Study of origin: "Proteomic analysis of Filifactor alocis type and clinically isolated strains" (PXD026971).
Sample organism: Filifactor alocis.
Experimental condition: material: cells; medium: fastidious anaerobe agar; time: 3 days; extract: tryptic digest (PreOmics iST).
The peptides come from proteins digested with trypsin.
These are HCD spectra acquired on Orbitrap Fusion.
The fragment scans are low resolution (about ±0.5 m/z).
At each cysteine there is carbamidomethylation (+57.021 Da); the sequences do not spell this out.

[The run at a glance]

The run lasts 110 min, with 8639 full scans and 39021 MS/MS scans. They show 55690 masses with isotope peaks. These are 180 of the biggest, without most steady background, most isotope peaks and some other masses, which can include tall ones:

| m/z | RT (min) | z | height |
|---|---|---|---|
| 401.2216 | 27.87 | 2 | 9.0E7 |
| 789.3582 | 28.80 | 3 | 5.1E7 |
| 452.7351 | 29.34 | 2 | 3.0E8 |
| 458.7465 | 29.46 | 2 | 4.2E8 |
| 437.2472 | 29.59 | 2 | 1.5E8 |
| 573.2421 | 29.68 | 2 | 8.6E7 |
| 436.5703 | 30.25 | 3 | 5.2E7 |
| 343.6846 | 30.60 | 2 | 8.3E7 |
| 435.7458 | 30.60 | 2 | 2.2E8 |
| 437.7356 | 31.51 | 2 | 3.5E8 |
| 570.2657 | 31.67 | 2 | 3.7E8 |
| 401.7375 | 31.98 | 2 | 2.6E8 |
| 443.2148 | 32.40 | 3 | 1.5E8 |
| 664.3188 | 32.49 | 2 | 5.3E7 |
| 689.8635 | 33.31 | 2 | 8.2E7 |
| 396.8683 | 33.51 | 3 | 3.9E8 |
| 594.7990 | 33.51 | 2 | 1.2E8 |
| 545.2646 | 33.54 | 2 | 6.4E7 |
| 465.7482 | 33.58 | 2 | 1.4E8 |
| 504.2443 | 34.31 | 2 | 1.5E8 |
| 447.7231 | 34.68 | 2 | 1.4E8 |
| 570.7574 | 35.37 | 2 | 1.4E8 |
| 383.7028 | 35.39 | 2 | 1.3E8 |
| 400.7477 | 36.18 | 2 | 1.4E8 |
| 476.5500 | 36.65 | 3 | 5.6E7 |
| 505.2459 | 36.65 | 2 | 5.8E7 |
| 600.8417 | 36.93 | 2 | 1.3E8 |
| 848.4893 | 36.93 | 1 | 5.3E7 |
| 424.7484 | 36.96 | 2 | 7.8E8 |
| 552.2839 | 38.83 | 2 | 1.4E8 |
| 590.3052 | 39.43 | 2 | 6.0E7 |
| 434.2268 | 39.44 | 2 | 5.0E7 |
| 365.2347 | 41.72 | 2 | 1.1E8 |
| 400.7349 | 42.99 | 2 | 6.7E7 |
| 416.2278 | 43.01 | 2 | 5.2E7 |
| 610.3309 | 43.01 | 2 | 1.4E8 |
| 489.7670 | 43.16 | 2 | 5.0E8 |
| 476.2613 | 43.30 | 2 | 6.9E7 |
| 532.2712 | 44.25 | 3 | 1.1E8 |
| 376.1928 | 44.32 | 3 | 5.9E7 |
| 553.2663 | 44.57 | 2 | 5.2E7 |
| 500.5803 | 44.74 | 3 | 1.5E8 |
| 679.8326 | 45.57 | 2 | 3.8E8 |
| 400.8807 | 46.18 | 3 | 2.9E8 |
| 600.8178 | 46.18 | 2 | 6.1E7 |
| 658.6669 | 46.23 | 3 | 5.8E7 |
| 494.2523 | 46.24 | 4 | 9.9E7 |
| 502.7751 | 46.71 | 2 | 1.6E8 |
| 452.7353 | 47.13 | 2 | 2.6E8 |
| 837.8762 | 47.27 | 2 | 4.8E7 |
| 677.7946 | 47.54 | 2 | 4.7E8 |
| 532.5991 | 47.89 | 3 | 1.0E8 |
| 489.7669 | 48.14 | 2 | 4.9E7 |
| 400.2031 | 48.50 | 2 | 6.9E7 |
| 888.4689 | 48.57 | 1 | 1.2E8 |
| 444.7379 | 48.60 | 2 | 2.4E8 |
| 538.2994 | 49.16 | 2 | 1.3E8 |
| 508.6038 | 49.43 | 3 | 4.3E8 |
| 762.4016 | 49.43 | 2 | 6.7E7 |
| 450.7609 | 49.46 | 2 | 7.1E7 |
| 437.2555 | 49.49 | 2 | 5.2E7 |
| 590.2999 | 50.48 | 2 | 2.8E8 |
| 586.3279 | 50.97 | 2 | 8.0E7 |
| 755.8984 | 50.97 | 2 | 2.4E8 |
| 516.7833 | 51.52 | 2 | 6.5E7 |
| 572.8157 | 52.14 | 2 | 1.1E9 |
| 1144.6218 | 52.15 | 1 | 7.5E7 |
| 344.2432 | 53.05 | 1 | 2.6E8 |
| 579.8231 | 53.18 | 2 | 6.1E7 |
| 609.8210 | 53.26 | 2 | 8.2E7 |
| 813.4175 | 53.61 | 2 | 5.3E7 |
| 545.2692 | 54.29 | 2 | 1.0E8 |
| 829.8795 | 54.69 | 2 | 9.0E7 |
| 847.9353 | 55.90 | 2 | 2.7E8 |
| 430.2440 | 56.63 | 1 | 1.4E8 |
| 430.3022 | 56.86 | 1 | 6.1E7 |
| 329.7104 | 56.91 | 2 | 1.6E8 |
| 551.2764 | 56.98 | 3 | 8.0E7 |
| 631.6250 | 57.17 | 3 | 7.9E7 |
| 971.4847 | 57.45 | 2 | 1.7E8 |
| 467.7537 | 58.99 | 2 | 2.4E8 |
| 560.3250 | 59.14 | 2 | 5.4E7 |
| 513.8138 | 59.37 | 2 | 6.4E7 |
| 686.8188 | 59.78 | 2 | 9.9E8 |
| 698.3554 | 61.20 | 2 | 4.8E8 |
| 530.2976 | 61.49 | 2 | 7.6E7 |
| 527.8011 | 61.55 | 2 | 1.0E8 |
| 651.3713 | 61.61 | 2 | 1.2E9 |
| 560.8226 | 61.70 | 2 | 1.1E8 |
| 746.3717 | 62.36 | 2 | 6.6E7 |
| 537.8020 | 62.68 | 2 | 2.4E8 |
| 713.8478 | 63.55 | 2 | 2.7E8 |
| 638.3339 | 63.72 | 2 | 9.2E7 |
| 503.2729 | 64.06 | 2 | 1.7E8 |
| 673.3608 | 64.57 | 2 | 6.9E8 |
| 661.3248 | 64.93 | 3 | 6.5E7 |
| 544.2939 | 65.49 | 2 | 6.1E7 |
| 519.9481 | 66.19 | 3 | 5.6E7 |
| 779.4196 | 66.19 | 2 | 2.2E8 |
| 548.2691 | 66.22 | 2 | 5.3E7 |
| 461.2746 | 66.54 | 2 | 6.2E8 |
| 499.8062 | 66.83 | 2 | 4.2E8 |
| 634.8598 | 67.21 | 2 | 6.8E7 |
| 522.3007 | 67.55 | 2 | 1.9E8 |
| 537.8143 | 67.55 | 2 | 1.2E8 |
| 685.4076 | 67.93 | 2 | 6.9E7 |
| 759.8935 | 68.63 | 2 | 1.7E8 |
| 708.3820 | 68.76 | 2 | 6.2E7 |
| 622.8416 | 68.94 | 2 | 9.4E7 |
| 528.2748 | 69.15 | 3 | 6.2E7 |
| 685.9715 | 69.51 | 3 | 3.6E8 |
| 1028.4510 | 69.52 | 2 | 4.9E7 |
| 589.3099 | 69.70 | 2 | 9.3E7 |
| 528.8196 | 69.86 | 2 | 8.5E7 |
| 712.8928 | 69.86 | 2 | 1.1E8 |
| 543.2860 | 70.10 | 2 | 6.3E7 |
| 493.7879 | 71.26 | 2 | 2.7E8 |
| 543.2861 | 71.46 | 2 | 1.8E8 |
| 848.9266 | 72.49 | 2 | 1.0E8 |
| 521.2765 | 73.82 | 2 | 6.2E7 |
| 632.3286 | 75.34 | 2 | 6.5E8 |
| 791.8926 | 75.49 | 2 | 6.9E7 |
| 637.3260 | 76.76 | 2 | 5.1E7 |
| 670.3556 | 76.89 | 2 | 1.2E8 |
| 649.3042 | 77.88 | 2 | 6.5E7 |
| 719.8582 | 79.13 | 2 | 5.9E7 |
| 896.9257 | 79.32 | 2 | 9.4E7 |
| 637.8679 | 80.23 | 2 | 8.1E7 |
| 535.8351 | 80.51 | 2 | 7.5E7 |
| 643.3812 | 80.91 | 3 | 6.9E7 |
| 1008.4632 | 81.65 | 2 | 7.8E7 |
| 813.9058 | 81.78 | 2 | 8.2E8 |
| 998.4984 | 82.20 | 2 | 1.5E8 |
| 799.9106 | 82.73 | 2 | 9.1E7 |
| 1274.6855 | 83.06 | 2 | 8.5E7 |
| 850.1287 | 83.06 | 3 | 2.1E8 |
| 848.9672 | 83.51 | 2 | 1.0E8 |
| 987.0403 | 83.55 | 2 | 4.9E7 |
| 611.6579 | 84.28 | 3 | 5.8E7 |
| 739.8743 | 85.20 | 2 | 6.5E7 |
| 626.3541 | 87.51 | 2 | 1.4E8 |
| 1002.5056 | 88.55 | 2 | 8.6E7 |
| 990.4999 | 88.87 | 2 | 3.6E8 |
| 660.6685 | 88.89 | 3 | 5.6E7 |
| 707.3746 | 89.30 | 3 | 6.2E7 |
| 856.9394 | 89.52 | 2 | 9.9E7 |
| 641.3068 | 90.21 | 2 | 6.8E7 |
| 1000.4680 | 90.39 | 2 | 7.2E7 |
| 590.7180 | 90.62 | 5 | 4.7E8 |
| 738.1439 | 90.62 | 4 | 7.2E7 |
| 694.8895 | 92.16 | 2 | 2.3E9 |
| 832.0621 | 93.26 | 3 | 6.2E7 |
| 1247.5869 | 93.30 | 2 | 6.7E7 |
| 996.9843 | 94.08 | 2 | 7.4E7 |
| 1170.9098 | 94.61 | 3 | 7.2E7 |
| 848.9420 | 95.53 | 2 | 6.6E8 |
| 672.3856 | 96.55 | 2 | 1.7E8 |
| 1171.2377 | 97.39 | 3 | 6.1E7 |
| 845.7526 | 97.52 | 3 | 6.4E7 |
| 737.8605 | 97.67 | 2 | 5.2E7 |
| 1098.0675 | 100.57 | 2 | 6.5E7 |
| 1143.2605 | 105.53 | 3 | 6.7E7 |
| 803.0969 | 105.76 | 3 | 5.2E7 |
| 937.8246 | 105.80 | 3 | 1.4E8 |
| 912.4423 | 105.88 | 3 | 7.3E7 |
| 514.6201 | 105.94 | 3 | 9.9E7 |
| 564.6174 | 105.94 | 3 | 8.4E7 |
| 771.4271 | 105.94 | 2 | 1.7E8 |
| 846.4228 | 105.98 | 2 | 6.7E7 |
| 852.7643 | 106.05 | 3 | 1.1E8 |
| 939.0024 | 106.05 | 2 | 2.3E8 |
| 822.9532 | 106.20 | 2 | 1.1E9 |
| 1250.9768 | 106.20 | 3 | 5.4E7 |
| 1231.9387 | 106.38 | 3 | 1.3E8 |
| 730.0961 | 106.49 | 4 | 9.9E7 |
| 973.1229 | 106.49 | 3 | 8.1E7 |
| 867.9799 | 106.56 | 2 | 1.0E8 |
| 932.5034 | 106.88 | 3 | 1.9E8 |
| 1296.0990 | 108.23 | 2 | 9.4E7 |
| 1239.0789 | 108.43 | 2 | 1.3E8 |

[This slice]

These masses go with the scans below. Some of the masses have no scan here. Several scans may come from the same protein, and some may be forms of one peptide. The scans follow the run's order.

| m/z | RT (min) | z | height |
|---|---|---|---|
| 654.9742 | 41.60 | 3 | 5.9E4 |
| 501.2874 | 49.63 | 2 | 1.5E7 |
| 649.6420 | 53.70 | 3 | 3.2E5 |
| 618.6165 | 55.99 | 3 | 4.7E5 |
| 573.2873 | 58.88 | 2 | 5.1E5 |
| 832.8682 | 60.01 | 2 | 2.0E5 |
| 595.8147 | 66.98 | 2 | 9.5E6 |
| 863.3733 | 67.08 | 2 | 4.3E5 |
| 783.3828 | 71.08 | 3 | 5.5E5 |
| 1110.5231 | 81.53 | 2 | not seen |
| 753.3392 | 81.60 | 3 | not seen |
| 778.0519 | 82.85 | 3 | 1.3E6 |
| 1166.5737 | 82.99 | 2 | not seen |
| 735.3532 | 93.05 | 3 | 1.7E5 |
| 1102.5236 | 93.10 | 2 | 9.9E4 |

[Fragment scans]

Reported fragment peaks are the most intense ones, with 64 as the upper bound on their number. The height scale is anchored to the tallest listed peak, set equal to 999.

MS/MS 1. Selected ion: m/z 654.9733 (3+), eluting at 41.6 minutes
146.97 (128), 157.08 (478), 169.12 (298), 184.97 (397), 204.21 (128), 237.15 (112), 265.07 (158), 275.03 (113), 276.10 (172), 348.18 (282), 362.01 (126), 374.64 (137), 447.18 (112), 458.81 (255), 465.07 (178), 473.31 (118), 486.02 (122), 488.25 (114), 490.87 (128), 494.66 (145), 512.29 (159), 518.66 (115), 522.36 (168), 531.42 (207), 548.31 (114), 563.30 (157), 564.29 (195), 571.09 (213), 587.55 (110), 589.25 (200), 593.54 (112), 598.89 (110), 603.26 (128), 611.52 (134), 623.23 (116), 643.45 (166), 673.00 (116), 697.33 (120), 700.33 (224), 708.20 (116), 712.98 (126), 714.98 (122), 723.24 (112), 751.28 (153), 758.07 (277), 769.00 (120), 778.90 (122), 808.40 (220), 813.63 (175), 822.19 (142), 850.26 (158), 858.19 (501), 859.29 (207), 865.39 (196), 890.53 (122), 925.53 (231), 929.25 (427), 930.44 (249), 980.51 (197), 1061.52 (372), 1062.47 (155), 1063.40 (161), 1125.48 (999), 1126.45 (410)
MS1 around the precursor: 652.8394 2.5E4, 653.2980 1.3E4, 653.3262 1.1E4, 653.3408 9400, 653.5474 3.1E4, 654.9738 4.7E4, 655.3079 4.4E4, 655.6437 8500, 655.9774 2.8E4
Best hit: IAYTDNCPVAAM(ox)QHVEK
Confidence in the match: confident
What each peak is: 146.97 [y1] | 157.08 [a2] | 184.97 [b2] | 276.10 [y2] | 348.18 [b3] | 465.07 [y8 2+] | 512.29 [y4] | 563.30 [y10 2+] | 564.29 [b5] | 623.23 [y5-NH3] | 643.45 [y11 2+] | 700.33 [y12 2+] | 758.07 [y13 2+] | 808.40 [y14 2+] | 858.19 [y7] | 859.29 [y7 isotope] | 925.53 [y16 2+] | 929.25 [y8] | 930.44 [y8 isotope] | 1125.48 [y10] | 1126.45 [y10 isotope]

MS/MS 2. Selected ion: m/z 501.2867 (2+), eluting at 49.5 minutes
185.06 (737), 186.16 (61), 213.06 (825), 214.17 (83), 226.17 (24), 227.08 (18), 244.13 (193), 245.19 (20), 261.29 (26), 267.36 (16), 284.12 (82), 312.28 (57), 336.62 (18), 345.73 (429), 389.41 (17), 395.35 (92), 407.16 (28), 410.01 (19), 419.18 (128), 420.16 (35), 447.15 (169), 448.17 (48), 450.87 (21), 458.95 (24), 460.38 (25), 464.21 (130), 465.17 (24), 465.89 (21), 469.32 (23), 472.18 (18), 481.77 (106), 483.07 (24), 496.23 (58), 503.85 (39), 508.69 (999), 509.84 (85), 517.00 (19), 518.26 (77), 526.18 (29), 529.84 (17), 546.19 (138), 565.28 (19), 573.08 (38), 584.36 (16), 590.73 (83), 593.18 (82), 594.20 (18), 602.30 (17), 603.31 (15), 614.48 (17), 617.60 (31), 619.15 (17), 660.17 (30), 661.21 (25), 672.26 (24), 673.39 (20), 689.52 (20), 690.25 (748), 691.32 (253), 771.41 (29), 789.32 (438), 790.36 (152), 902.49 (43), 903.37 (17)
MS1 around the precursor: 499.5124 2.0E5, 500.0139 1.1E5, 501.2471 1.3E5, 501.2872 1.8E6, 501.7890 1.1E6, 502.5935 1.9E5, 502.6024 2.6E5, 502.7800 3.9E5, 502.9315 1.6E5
Best hit: VIVPEGYPK
Confidence in the match: confident
What each peak is: 185.06 [a2] | 213.06 [b2] | 226.17 [y2-H2O] | 244.13 [y2] | 284.12 [a3] | 312.28 [b3] | 345.73 [y6 2+] | 395.35 [y7 2+] | 407.16 [y3] | 447.15 [y4-NH3] | 448.17 [y4-NH3 isotope] | 464.21 [y4] | 465.17 [y4 isotope] | 593.18 [y5] | 594.20 [y5 isotope] | 672.26 [y6-H2O] | 690.25 [y6] | 691.32 [y6 isotope] | 771.41 [y7-H2O] | 789.32 [y7] | 790.36 [y7 isotope] | 902.49 [y8] | 903.37 [y8 isotope]

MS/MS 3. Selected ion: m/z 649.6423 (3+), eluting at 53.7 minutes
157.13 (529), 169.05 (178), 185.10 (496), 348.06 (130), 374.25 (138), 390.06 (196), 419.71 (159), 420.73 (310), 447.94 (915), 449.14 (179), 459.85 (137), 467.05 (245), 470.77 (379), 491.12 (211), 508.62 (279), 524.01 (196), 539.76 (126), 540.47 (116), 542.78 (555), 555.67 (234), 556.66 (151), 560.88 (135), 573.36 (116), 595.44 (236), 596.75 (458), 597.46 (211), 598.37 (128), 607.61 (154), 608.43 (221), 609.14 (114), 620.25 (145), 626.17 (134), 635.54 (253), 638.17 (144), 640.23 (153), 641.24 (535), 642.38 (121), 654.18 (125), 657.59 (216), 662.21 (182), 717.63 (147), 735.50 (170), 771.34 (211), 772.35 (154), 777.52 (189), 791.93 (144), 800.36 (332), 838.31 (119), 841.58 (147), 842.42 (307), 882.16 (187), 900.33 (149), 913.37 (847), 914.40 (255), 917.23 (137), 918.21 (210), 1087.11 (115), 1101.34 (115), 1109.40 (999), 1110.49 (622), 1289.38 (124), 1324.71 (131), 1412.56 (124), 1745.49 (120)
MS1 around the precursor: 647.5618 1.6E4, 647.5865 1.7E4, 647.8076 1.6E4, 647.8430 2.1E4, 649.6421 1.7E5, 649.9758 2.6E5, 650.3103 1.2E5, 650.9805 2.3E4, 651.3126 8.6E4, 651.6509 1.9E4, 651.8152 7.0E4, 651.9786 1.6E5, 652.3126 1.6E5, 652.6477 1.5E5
Compared with scan 1, this peptide measures about 15.99 Da lighter. Recurring here: scan 1's b2 and b3. Shifted by that mass, divided by the ion's charge: scan 1's y7 to 842.42, y8 to 913.37, y10 to 1109.40, y10 2+ to 555.67, y11 2+ to 635.54.
Best hit: IAYTDNCPVAAMQHVEK
Confidence in the match: confident
What each peak is: 157.13 [a2] | 185.10 [b2] | 348.06 [b3] | 419.71 [b7 2+] | 508.62 [b9-H2O 2+] | 555.67 [y10 2+] | 635.54 [y11 2+] | 640.23 [y5] | 654.18 [b12 2+] | 771.34 [y6] | 800.36 [y14 2+] | 838.31 [b7] | 842.42 [y7] | 882.16 [y15 2+] | 913.37 [y8] | 914.40 [y8 isotope] | 1109.40 [y10] | 1110.49 [y10 isotope]

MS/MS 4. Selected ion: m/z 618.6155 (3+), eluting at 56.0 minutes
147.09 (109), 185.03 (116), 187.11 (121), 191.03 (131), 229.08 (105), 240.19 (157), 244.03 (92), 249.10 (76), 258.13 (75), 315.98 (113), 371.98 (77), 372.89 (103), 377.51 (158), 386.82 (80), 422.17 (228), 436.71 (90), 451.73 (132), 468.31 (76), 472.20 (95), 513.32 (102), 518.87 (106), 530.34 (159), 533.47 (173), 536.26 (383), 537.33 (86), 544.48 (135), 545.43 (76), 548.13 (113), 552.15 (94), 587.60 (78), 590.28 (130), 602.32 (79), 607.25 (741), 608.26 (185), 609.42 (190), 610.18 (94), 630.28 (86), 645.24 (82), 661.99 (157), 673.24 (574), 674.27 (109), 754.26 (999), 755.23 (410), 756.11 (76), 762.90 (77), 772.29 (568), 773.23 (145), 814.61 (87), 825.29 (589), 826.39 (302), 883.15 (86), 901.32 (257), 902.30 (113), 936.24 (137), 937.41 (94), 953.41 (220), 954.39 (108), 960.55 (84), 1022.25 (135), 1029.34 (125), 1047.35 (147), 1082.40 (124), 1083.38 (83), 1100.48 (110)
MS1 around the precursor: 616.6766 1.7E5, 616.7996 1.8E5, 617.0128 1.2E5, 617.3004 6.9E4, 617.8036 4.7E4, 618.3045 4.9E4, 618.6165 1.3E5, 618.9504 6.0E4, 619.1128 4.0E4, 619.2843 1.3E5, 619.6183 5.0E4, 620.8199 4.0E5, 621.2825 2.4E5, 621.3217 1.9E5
Best hit: KNEGDEVEQAFANSGMK
Confidence in the match: confident
What each peak is: 147.09 [y1] | 386.82 [b7 2+] | 422.17 [y4] | 468.31 [y9-H2O 2+] | 536.26 [y5] | 537.33 [y5 isotope] | 607.25 [y6] | 608.26 [y6 isotope] | 645.24 [a6] | 673.24 [b6] | 674.27 [b6 isotope] | 754.26 [y7] | 755.23 [y7 isotope] | 772.29 [b7] | 773.23 [b7 isotope] | 825.29 [y8] | 826.39 [y8 isotope] | 901.32 [b8] | 902.30 [b8 isotope] | 953.41 [y9] | 954.39 [y9 isotope] | 1029.34 [b9] | 1082.40 [y10 or b10-H2O] | 1100.48 [b10]

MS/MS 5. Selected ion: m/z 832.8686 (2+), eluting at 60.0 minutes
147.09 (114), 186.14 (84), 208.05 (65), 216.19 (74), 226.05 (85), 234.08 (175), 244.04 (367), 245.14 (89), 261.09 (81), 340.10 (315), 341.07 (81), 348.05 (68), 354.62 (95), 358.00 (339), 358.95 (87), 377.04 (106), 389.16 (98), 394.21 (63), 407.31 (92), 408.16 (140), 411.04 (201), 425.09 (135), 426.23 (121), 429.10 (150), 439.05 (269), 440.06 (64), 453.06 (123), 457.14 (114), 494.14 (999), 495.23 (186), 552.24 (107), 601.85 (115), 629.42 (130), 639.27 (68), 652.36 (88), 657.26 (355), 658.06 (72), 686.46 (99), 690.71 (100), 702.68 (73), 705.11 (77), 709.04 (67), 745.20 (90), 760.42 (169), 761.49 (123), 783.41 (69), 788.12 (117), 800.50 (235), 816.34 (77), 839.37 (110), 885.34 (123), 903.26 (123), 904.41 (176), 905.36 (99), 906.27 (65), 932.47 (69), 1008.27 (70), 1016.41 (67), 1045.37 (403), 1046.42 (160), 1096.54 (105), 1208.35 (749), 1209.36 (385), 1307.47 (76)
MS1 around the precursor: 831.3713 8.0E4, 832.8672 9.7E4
Best hit: ENNVYCEVYPYSK
Confidence in the match: confident
What each peak is: 147.09 [y1] | 226.05 [b2-H2O] | 234.08 [y2] | 244.04 [b2] | 340.10 [b3-H2O] | 358.00 [b3] | 358.95 [b3 isotope] | 429.10 [a4] | 439.05 [b4-H2O] | 457.14 [b4] | 494.14 [y4] | 495.23 [y4 isotope] | 639.27 [y5-H2O] | 657.26 [y5] | 885.34 [y7] | 1008.27 [b8] | 1045.37 [y8] | 1046.42 [y8 isotope] | 1208.35 [y9] | 1209.36 [y9 isotope] | 1307.47 [y10]

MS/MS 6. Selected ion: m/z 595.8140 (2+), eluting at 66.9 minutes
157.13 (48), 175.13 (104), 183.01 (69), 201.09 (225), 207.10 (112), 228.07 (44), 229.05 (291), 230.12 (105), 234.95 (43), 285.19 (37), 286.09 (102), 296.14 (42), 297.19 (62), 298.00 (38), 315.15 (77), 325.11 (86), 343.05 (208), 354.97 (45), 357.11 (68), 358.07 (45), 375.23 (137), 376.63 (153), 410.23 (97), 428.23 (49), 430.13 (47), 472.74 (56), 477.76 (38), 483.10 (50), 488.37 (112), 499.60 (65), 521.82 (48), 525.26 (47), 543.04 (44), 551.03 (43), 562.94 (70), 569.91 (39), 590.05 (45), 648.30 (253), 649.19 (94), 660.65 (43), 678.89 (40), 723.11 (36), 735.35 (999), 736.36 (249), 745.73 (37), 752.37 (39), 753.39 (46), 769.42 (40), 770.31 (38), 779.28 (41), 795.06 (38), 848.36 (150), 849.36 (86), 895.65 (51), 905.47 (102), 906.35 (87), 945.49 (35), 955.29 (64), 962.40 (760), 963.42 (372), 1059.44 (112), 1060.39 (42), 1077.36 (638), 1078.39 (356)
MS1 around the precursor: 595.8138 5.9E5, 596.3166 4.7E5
Best hit: IDGGLSCLSLR
Confidence in the match: confident
What each peak is: 157.13 [y1-H2O] | 175.13 [y1] | 201.09 [a2] | 229.05 [b2] | 286.09 [b3] | 315.15 [a4] | 325.11 [b4-H2O] | 343.05 [b4] | 357.11 [y3-H2O] | 375.23 [y3] | 428.23 [a5] | 488.37 [y4] | 525.26 [b6-H2O] | 648.30 [y5] | 649.19 [y5 isotope] | 735.35 [y6] | 736.36 [y6 isotope] | 848.36 [y7] | 849.36 [y7 isotope] | 905.47 [y8] | 945.49 [y9-NH3] | 962.40 [y9] | 963.42 [y9 isotope] | 1059.44 [y10-H2O] | 1077.36 [y10] | 1078.39 [y10 isotope]

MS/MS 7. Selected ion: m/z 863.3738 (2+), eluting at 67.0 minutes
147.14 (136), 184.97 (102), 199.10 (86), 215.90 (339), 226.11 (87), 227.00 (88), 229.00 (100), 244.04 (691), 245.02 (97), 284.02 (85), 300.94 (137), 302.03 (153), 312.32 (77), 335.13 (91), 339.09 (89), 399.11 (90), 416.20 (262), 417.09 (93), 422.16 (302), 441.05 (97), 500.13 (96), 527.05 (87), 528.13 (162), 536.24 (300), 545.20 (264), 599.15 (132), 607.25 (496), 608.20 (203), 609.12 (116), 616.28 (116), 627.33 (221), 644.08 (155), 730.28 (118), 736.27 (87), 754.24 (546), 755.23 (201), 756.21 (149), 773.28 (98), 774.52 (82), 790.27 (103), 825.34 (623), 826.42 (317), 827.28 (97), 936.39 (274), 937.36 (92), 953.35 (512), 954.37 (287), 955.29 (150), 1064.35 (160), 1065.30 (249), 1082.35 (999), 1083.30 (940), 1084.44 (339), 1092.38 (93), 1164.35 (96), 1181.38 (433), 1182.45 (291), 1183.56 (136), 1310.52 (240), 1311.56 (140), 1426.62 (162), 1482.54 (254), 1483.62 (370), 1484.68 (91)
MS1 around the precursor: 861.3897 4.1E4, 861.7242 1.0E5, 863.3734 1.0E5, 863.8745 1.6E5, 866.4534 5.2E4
Compared with scan 4, this peptide measures about 128.09 Da lighter. Recurring here: that scan's y1, y4, y5, y6, y7, y8 and y9. Moved by the same mass: scan 4's b6 to 545.20 (b5 here), b7 to 644.08 (b6 here), b8 to 773.28 (b7 here).
Best hit: NEGDEVEQAFANSGMK
Confidence in the match: confident
What each peak is: 147.14 [y1] | 215.90 [a2] | 226.11 [b2-H2O] | 227.00 [b2-NH3] | 244.04 [b2] | 284.02 [b3-NH3] | 300.94 [b3] | 335.13 [y3] | 399.11 [b4-NH3] | 416.20 [b4] | 417.09 [b4 isotope] | 422.16 [y4] | 527.05 [b5-H2O] | 528.13 [b5-NH3] | 536.24 [y5] | 545.20 [b5] | 607.25 [y6] | 608.20 [y6 isotope] | 616.28 [a6] | 627.33 [b6-NH3] | 644.08 [b6] | 736.27 [y7-H2O] | 754.24 [y7] | 773.28 [b7] | 825.34 [y8] | 826.42 [y8 isotope] | 936.39 [y9-NH3] | 937.36 [y9-NH3 isotope] | 953.35 [y9] | 1064.35 [y10-H2O] | 1082.35 [y10] | 1181.38 [y11] | 1182.45 [y11 isotope] | 1310.52 [y12] | 1311.56 [y12 isotope] | 1482.54 [y14]

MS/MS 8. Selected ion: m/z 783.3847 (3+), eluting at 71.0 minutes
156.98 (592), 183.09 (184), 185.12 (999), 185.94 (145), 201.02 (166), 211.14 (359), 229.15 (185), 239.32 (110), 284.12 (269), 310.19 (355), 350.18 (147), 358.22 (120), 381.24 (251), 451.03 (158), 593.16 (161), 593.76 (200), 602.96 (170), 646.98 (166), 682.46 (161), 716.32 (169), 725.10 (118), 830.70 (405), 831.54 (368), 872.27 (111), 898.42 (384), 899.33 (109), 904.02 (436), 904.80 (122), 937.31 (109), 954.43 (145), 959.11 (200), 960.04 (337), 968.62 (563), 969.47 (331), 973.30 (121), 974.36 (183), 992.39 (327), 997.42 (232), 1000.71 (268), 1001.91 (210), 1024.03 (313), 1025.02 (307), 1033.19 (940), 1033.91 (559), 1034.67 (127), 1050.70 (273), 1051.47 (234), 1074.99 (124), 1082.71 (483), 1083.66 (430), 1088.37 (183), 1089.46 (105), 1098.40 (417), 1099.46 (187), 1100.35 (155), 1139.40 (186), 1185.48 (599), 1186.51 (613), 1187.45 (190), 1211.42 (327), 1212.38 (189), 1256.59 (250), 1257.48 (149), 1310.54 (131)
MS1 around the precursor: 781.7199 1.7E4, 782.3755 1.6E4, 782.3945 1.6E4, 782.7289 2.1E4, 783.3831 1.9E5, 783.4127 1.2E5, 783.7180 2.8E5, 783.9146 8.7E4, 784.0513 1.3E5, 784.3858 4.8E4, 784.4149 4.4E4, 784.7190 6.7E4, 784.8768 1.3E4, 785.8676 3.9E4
Best hit: ALVEEM(ox)GYEVLTVDTSEYRK
Confidence in the match: confident
What each peak is: 156.98 [a2] | 185.12 [b2] | 284.12 [b3] | 602.96 [y15 3+] | 646.98 [y11-H2O 2+] | 682.46 [y5] | 830.70 [y14 2+] | 898.42 [y7] | 899.33 [y7 isotope] | 904.02 [y15 2+] | 968.62 [y16 2+] | 997.42 [y8] | 1033.19 [y17 2+] | 1082.71 [y18 2+] | 1098.40 [y9] | 1099.46 [y9 isotope] | 1139.40 [y19 2+] | 1211.42 [y10] | 1212.38 [y10 isotope] | 1310.54 [y11]

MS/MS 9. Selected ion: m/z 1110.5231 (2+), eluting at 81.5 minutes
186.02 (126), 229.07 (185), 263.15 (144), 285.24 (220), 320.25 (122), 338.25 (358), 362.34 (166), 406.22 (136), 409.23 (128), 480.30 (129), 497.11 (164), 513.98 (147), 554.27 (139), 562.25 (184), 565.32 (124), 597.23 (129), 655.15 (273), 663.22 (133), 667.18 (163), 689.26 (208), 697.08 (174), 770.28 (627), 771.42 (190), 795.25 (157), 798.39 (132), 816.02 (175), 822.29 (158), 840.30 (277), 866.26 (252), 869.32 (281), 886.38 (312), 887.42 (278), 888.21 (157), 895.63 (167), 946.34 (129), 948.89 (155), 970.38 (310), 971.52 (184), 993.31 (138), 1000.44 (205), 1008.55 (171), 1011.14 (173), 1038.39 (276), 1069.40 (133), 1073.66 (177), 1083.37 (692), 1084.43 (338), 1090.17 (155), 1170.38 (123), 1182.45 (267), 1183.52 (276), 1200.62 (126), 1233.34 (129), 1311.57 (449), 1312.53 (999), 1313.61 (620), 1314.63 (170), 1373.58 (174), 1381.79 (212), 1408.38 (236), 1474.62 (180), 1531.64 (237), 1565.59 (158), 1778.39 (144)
Relative to scan 8, the neutral mass is about 128.10 Da lighter. Shifted by that mass: that scan's y5 to 554.27 (y4 here), y7 to 770.28 (y6 here), y8 to 869.32 (y7 here), y9 to 970.38 (y8 here), y10 to 1083.37 (y9 here).
Best hit: ALVEEM(ox)GYEVLTVDTSEYR
Confidence in the match: confident
What each peak is: 338.25 [y2] | 554.27 [y4] | 655.15 [y5] | 689.26 [b6] | 770.28 [y6] | 771.42 [y6 isotope] | 840.30 [y14 2+] | 869.32 [y7] | 970.38 [y8] | 971.52 [y8 isotope] | 1038.39 [b9] | 1083.37 [y9] | 1084.43 [y9 isotope] | 1182.45 [y10] | 1311.57 [y11] | 1474.62 [y12] | 1531.64 [y13] | 1565.59 [b14]

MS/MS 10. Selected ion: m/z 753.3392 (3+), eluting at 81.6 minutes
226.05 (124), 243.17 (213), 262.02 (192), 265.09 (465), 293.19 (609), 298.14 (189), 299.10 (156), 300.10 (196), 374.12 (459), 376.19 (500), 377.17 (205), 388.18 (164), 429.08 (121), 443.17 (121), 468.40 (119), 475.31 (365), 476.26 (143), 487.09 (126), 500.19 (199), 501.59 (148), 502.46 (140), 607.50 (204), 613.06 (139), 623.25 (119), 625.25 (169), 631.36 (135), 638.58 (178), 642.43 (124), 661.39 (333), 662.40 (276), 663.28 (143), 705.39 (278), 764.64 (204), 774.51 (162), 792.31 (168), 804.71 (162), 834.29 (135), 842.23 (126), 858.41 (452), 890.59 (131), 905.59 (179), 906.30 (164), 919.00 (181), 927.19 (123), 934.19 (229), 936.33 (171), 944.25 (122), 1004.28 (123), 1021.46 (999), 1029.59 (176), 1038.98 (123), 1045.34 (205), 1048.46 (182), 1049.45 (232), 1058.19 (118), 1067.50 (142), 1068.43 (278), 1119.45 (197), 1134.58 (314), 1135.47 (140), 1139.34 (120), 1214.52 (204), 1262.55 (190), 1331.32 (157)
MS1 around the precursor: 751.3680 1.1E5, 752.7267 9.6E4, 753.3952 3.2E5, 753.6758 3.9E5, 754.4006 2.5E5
Best hit: YEIPSDEAYAANCIWVNDK
Confidence in the match: confident
What each peak is: 262.02 [y2] | 265.09 [a2] | 293.19 [b2] | 376.19 [y3] | 388.18 [b3-H2O or y6 2+] | 475.31 [y4] | 476.26 [y4 isotope] | 661.39 [y5] | 705.39 [b6] | 774.51 [y6] | 834.29 [b7] | 905.59 [b8] | 927.19 [y16 2+] | 1048.46 [y8] | 1068.43 [b9] | 1119.45 [y9] | 1139.34 [b10]

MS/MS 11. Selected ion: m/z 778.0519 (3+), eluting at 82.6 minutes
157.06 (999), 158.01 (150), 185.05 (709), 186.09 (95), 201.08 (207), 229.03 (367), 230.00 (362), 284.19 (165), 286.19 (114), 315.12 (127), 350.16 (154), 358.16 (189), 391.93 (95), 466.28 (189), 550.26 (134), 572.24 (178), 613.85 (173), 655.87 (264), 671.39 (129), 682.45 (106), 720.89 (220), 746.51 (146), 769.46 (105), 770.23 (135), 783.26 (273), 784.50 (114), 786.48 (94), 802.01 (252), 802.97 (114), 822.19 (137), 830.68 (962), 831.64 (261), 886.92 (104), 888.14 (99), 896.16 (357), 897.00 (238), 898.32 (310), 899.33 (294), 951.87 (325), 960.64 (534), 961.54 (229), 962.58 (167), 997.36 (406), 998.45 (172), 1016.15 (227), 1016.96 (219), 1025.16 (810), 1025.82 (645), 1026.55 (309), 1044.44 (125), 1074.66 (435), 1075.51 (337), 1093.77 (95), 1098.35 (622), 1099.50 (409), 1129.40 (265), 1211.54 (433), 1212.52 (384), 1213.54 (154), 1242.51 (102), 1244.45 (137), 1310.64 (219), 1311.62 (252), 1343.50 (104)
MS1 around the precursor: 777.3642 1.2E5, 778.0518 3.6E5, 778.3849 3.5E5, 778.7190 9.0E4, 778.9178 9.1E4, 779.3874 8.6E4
Against scan 8, the neutral mass is about 16.00 Da lighter. The peaks in common include that scan's b2, b3, y7, y8, y9, y10, y11 and y14 2+. Shifted by that mass, divided by the ion's charge: scan 8's y15 2+ to 896.16, y16 2+ to 960.64, y17 2+ to 1025.16, y18 2+ to 1074.66.
Best hit: ALVEEMGYEVLTVDTSEYRK
Confidence in the match: confident
What each peak is: 157.06 [a2] | 185.05 [b2] | 284.19 [b3] | 466.28 [y3] | 655.87 [y11 2+] | 783.26 [y6] | 802.01 [y13 2+] | 830.68 [y14 2+] | 886.92 [y15-H2O 2+] | 896.16 [y15 2+] | 898.32 [y7] | 960.64 [y16 2+] | 997.36 [y8] | 998.45 [y8 isotope] | 1025.16 [y17 2+] | 1074.66 [y18 2+] | 1093.77 [b19 2+] | 1098.35 [y9] | 1099.50 [y9 isotope] | 1211.54 [y10] | 1212.52 [y10 isotope] | 1310.64 [y11]

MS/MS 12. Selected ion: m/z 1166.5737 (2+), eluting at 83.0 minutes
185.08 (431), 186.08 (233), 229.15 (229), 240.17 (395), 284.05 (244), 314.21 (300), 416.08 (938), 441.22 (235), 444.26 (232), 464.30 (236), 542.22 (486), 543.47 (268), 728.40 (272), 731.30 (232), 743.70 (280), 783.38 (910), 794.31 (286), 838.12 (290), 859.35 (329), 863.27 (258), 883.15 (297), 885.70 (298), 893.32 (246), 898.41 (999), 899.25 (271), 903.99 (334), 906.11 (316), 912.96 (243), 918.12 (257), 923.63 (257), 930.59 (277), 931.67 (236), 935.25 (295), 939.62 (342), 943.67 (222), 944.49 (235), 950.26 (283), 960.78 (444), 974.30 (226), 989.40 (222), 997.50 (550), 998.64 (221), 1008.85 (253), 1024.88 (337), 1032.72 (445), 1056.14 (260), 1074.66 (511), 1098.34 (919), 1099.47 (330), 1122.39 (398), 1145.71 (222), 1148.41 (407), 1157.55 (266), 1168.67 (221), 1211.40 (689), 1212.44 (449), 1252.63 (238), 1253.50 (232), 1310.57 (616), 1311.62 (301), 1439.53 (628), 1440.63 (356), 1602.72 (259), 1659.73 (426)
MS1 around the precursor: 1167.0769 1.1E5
Same neutral mass as scan 11, in a different charge state and at about the same time. Shared peaks include scan 11's y7, y8, y9, y10, y11, y16 2+, y17 2+ and y18 2+.
Best hit: ALVEEMGYEVLTVDTSEYRK
Confidence in the match: confident
What each peak is: 185.08 [b2] | 284.05 [b3] | 542.22 [b5] | 783.38 [y6] | 893.32 [b8] | 898.41 [y7] | 899.25 [y7 isotope] | 960.78 [y16 2+] | 997.50 [y8] | 998.64 [y8 isotope] | 1024.88 [y17 2+] | 1074.66 [y18 2+] | 1098.34 [y9] | 1099.47 [y9 isotope] | 1157.55 [parent-H2O 2+] | 1211.40 [y10] | 1212.44 [y10 isotope] | 1310.57 [y11] | 1311.62 [y11 isotope] | 1439.53 [y12] | 1440.63 [y12 isotope] | 1602.72 [y13] | 1659.73 [y14]

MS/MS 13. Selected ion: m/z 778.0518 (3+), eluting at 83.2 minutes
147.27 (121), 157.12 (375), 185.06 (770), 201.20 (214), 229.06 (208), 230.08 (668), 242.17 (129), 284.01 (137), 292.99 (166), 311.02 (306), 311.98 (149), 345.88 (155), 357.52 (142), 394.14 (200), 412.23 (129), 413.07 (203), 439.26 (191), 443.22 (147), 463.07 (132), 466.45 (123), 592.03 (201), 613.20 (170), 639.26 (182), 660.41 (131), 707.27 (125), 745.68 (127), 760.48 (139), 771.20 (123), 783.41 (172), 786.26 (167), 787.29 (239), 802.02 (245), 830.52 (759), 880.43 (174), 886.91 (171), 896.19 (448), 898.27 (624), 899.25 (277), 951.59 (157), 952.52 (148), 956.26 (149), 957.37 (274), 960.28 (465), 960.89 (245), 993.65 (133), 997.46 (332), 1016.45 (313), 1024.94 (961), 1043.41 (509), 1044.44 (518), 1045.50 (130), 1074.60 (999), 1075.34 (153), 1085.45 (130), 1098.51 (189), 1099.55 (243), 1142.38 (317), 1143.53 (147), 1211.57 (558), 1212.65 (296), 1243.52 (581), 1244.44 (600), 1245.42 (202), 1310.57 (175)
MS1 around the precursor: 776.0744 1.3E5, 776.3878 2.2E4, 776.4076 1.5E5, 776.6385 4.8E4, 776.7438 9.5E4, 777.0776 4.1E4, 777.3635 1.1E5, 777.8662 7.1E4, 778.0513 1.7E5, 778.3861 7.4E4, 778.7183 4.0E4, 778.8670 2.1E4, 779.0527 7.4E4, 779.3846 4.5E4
Same precursor as scan 11. The peaks in common include that scan's y10, y11, y13 2+, y14 2+, y15 2+, y16 2+, y17 2+ and y18 2+.
Best hit: ALVEEMGYEVLTVDTSEYRK
Confidence in the match: confident
What each peak is: 147.27 [y1] | 157.12 [a2] | 185.06 [b2] | 284.01 [b3] | 413.07 [b4] | 466.45 [y3] | 783.41 [y6] | 802.02 [y13 2+] | 830.52 [y14 2+] | 880.43 [y7-H2O] | 896.19 [y15 2+] | 898.27 [y7] | 899.25 [y7 isotope] | 951.59 [y16-H2O 2+] | 960.28 [y16 2+] | 997.46 [y8] | 1024.94 [y17 2+] | 1074.60 [y18 2+] | 1098.51 [y9] | 1211.57 [y10] | 1212.65 [y10 isotope] | 1310.57 [y11]

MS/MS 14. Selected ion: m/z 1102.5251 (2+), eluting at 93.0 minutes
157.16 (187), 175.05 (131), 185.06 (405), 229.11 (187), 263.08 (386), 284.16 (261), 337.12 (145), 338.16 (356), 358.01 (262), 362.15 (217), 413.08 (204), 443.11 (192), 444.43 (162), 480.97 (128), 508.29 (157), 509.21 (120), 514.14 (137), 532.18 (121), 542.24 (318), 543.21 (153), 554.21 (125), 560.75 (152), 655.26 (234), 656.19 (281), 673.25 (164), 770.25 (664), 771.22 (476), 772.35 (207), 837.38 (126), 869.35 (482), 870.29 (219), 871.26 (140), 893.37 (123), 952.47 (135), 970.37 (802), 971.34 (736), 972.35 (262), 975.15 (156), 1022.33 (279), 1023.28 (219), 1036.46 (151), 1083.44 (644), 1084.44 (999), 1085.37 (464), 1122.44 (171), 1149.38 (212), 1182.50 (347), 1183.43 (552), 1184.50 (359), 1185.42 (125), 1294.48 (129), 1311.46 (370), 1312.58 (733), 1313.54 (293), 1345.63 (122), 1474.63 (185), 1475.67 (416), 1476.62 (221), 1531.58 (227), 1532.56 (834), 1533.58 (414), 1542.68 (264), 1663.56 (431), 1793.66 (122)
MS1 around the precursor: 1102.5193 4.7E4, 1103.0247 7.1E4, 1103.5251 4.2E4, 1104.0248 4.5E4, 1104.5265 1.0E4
Against scan 9, this peptide measures about 16.00 Da lighter. The peaks in common include that scan's y6, y7, y8, y9, y10, y11, y12 and y13. Shifted by that mass: scan 9's b6 to 673.25, b9 to 1022.33.
Best hit: ALVEEMGYEVLTVDTSEYR
Confidence in the match: confident
What each peak is: 157.16 [a2 or y1-H2O] | 175.05 [y1] | 185.06 [b2] | 284.16 [b3] | 338.16 [y2] | 413.08 [b4] | 514.14 [a5] | 542.24 [b5] | 543.21 [b5 isotope] | 554.21 [y4] | 655.26 [y5 or b6-H2O] | 656.19 [y11 2+ or b6-NH3] | 673.25 [b6] | 770.25 [y6] | 869.35 [y7] | 870.29 [y7 isotope] | 893.37 [b8] | 970.37 [y8] | 1022.33 [b9] | 1023.28 [b9 isotope] | 1083.44 [y9] | 1182.50 [y10] | 1294.48 [y11-NH3] | 1311.46 [y11] | 1474.63 [y12] | 1531.58 [y13]

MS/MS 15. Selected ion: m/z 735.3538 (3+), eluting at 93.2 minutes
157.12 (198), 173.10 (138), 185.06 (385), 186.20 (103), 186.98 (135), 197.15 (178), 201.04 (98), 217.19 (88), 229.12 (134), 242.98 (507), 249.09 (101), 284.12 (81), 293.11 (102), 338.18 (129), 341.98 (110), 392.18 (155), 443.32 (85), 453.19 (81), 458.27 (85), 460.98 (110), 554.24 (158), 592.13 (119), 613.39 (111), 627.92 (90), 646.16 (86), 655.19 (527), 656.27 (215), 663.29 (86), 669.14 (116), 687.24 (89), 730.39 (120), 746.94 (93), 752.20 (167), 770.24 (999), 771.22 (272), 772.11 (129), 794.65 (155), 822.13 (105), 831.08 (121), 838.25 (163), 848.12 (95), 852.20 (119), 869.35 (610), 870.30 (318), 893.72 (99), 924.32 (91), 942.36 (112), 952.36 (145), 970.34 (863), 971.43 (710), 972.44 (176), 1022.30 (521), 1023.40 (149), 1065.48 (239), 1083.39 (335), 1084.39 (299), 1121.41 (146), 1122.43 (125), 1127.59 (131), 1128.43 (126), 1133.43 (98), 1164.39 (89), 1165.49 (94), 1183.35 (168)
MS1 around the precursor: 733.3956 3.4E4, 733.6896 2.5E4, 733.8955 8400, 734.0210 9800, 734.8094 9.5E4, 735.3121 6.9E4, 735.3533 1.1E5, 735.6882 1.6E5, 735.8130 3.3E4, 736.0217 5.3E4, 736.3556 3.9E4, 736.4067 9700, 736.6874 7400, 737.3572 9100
Same neutral mass as scan 14, at another charge and at about the same time. Recurring here: that scan's b3, b9, y2, y4, y6, y7, y8 and y9.
Best hit: ALVEEMGYEVLTVDTSEYR
Confidence in the match: confident
What each peak is: 185.06 [b2] | 284.12 [b3] | 338.18 [y2] | 554.24 [y4] | 655.19 [y5] | 730.39 [b7] | 752.20 [y6-H2O] | 770.24 [y6] | 771.22 [y6 isotope] | 869.35 [y7] | 870.30 [y7 isotope] | 970.34 [y8] | 1022.30 [b9] | 1023.40 [b9 isotope] | 1065.48 [y9-H2O] | 1083.39 [y9] | 1121.41 [b10] | 1122.43 [b10 isotope] | 1165.49 [y10-NH3]

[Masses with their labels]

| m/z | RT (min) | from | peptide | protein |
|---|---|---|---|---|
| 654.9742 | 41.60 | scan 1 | IAYTDNCPVAAM(ox)QHVEK | guaA |
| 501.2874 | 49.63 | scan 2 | VIVPEGYPK | Amidinotransferase (D6GTB6) |
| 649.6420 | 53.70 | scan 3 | IAYTDNCPVAAMQHVEK | guaA |
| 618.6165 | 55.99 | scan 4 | KNEGDEVEQAFANSGMK | guaA |
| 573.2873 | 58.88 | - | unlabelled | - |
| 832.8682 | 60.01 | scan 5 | ENNVYCEVYPYSK | guaA |
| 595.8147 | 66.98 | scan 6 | IDGGLSCLSLR | Amidinotransferase (D6GTB6) |
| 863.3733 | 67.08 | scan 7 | NEGDEVEQAFANSGMK | guaA |
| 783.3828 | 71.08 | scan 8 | ALVEEM(ox)GYEVLTVDTSEYRK | Amidinotransferase (D6GTB6) |
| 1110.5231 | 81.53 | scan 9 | ALVEEM(ox)GYEVLTVDTSEYR | Amidinotransferase (D6GTB6) |
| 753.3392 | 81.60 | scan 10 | YEIPSDEAYAANCIWVNDK | Amidinotransferase (D6GTB6) |
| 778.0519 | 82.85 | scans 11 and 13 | ALVEEMGYEVLTVDTSEYRK | Amidinotransferase (D6GTB6) |
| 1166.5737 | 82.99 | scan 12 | ALVEEMGYEVLTVDTSEYRK | Amidinotransferase (D6GTB6) |
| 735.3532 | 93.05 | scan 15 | ALVEEMGYEVLTVDTSEYR | Amidinotransferase (D6GTB6) |
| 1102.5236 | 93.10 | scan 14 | ALVEEMGYEVLTVDTSEYR | Amidinotransferase (D6GTB6) |

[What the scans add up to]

- Scans 1, 3, 4, 5 and 7: 4 peptides of GMP synthase [glutamine-hydrolyzing] (guaA, D6GQT5). These scans cover residues 25-37, 145-161 and 255-271 of its 510 residues.
- Scans 2, 6, 8, 9, 10, 11, 12, 13, 14 and 15: 5 peptides of Amidinotransferase (HMPREF0389_01354, D6GTB6). These scans cover residues 195-222 and 225-255 of its 260 residues.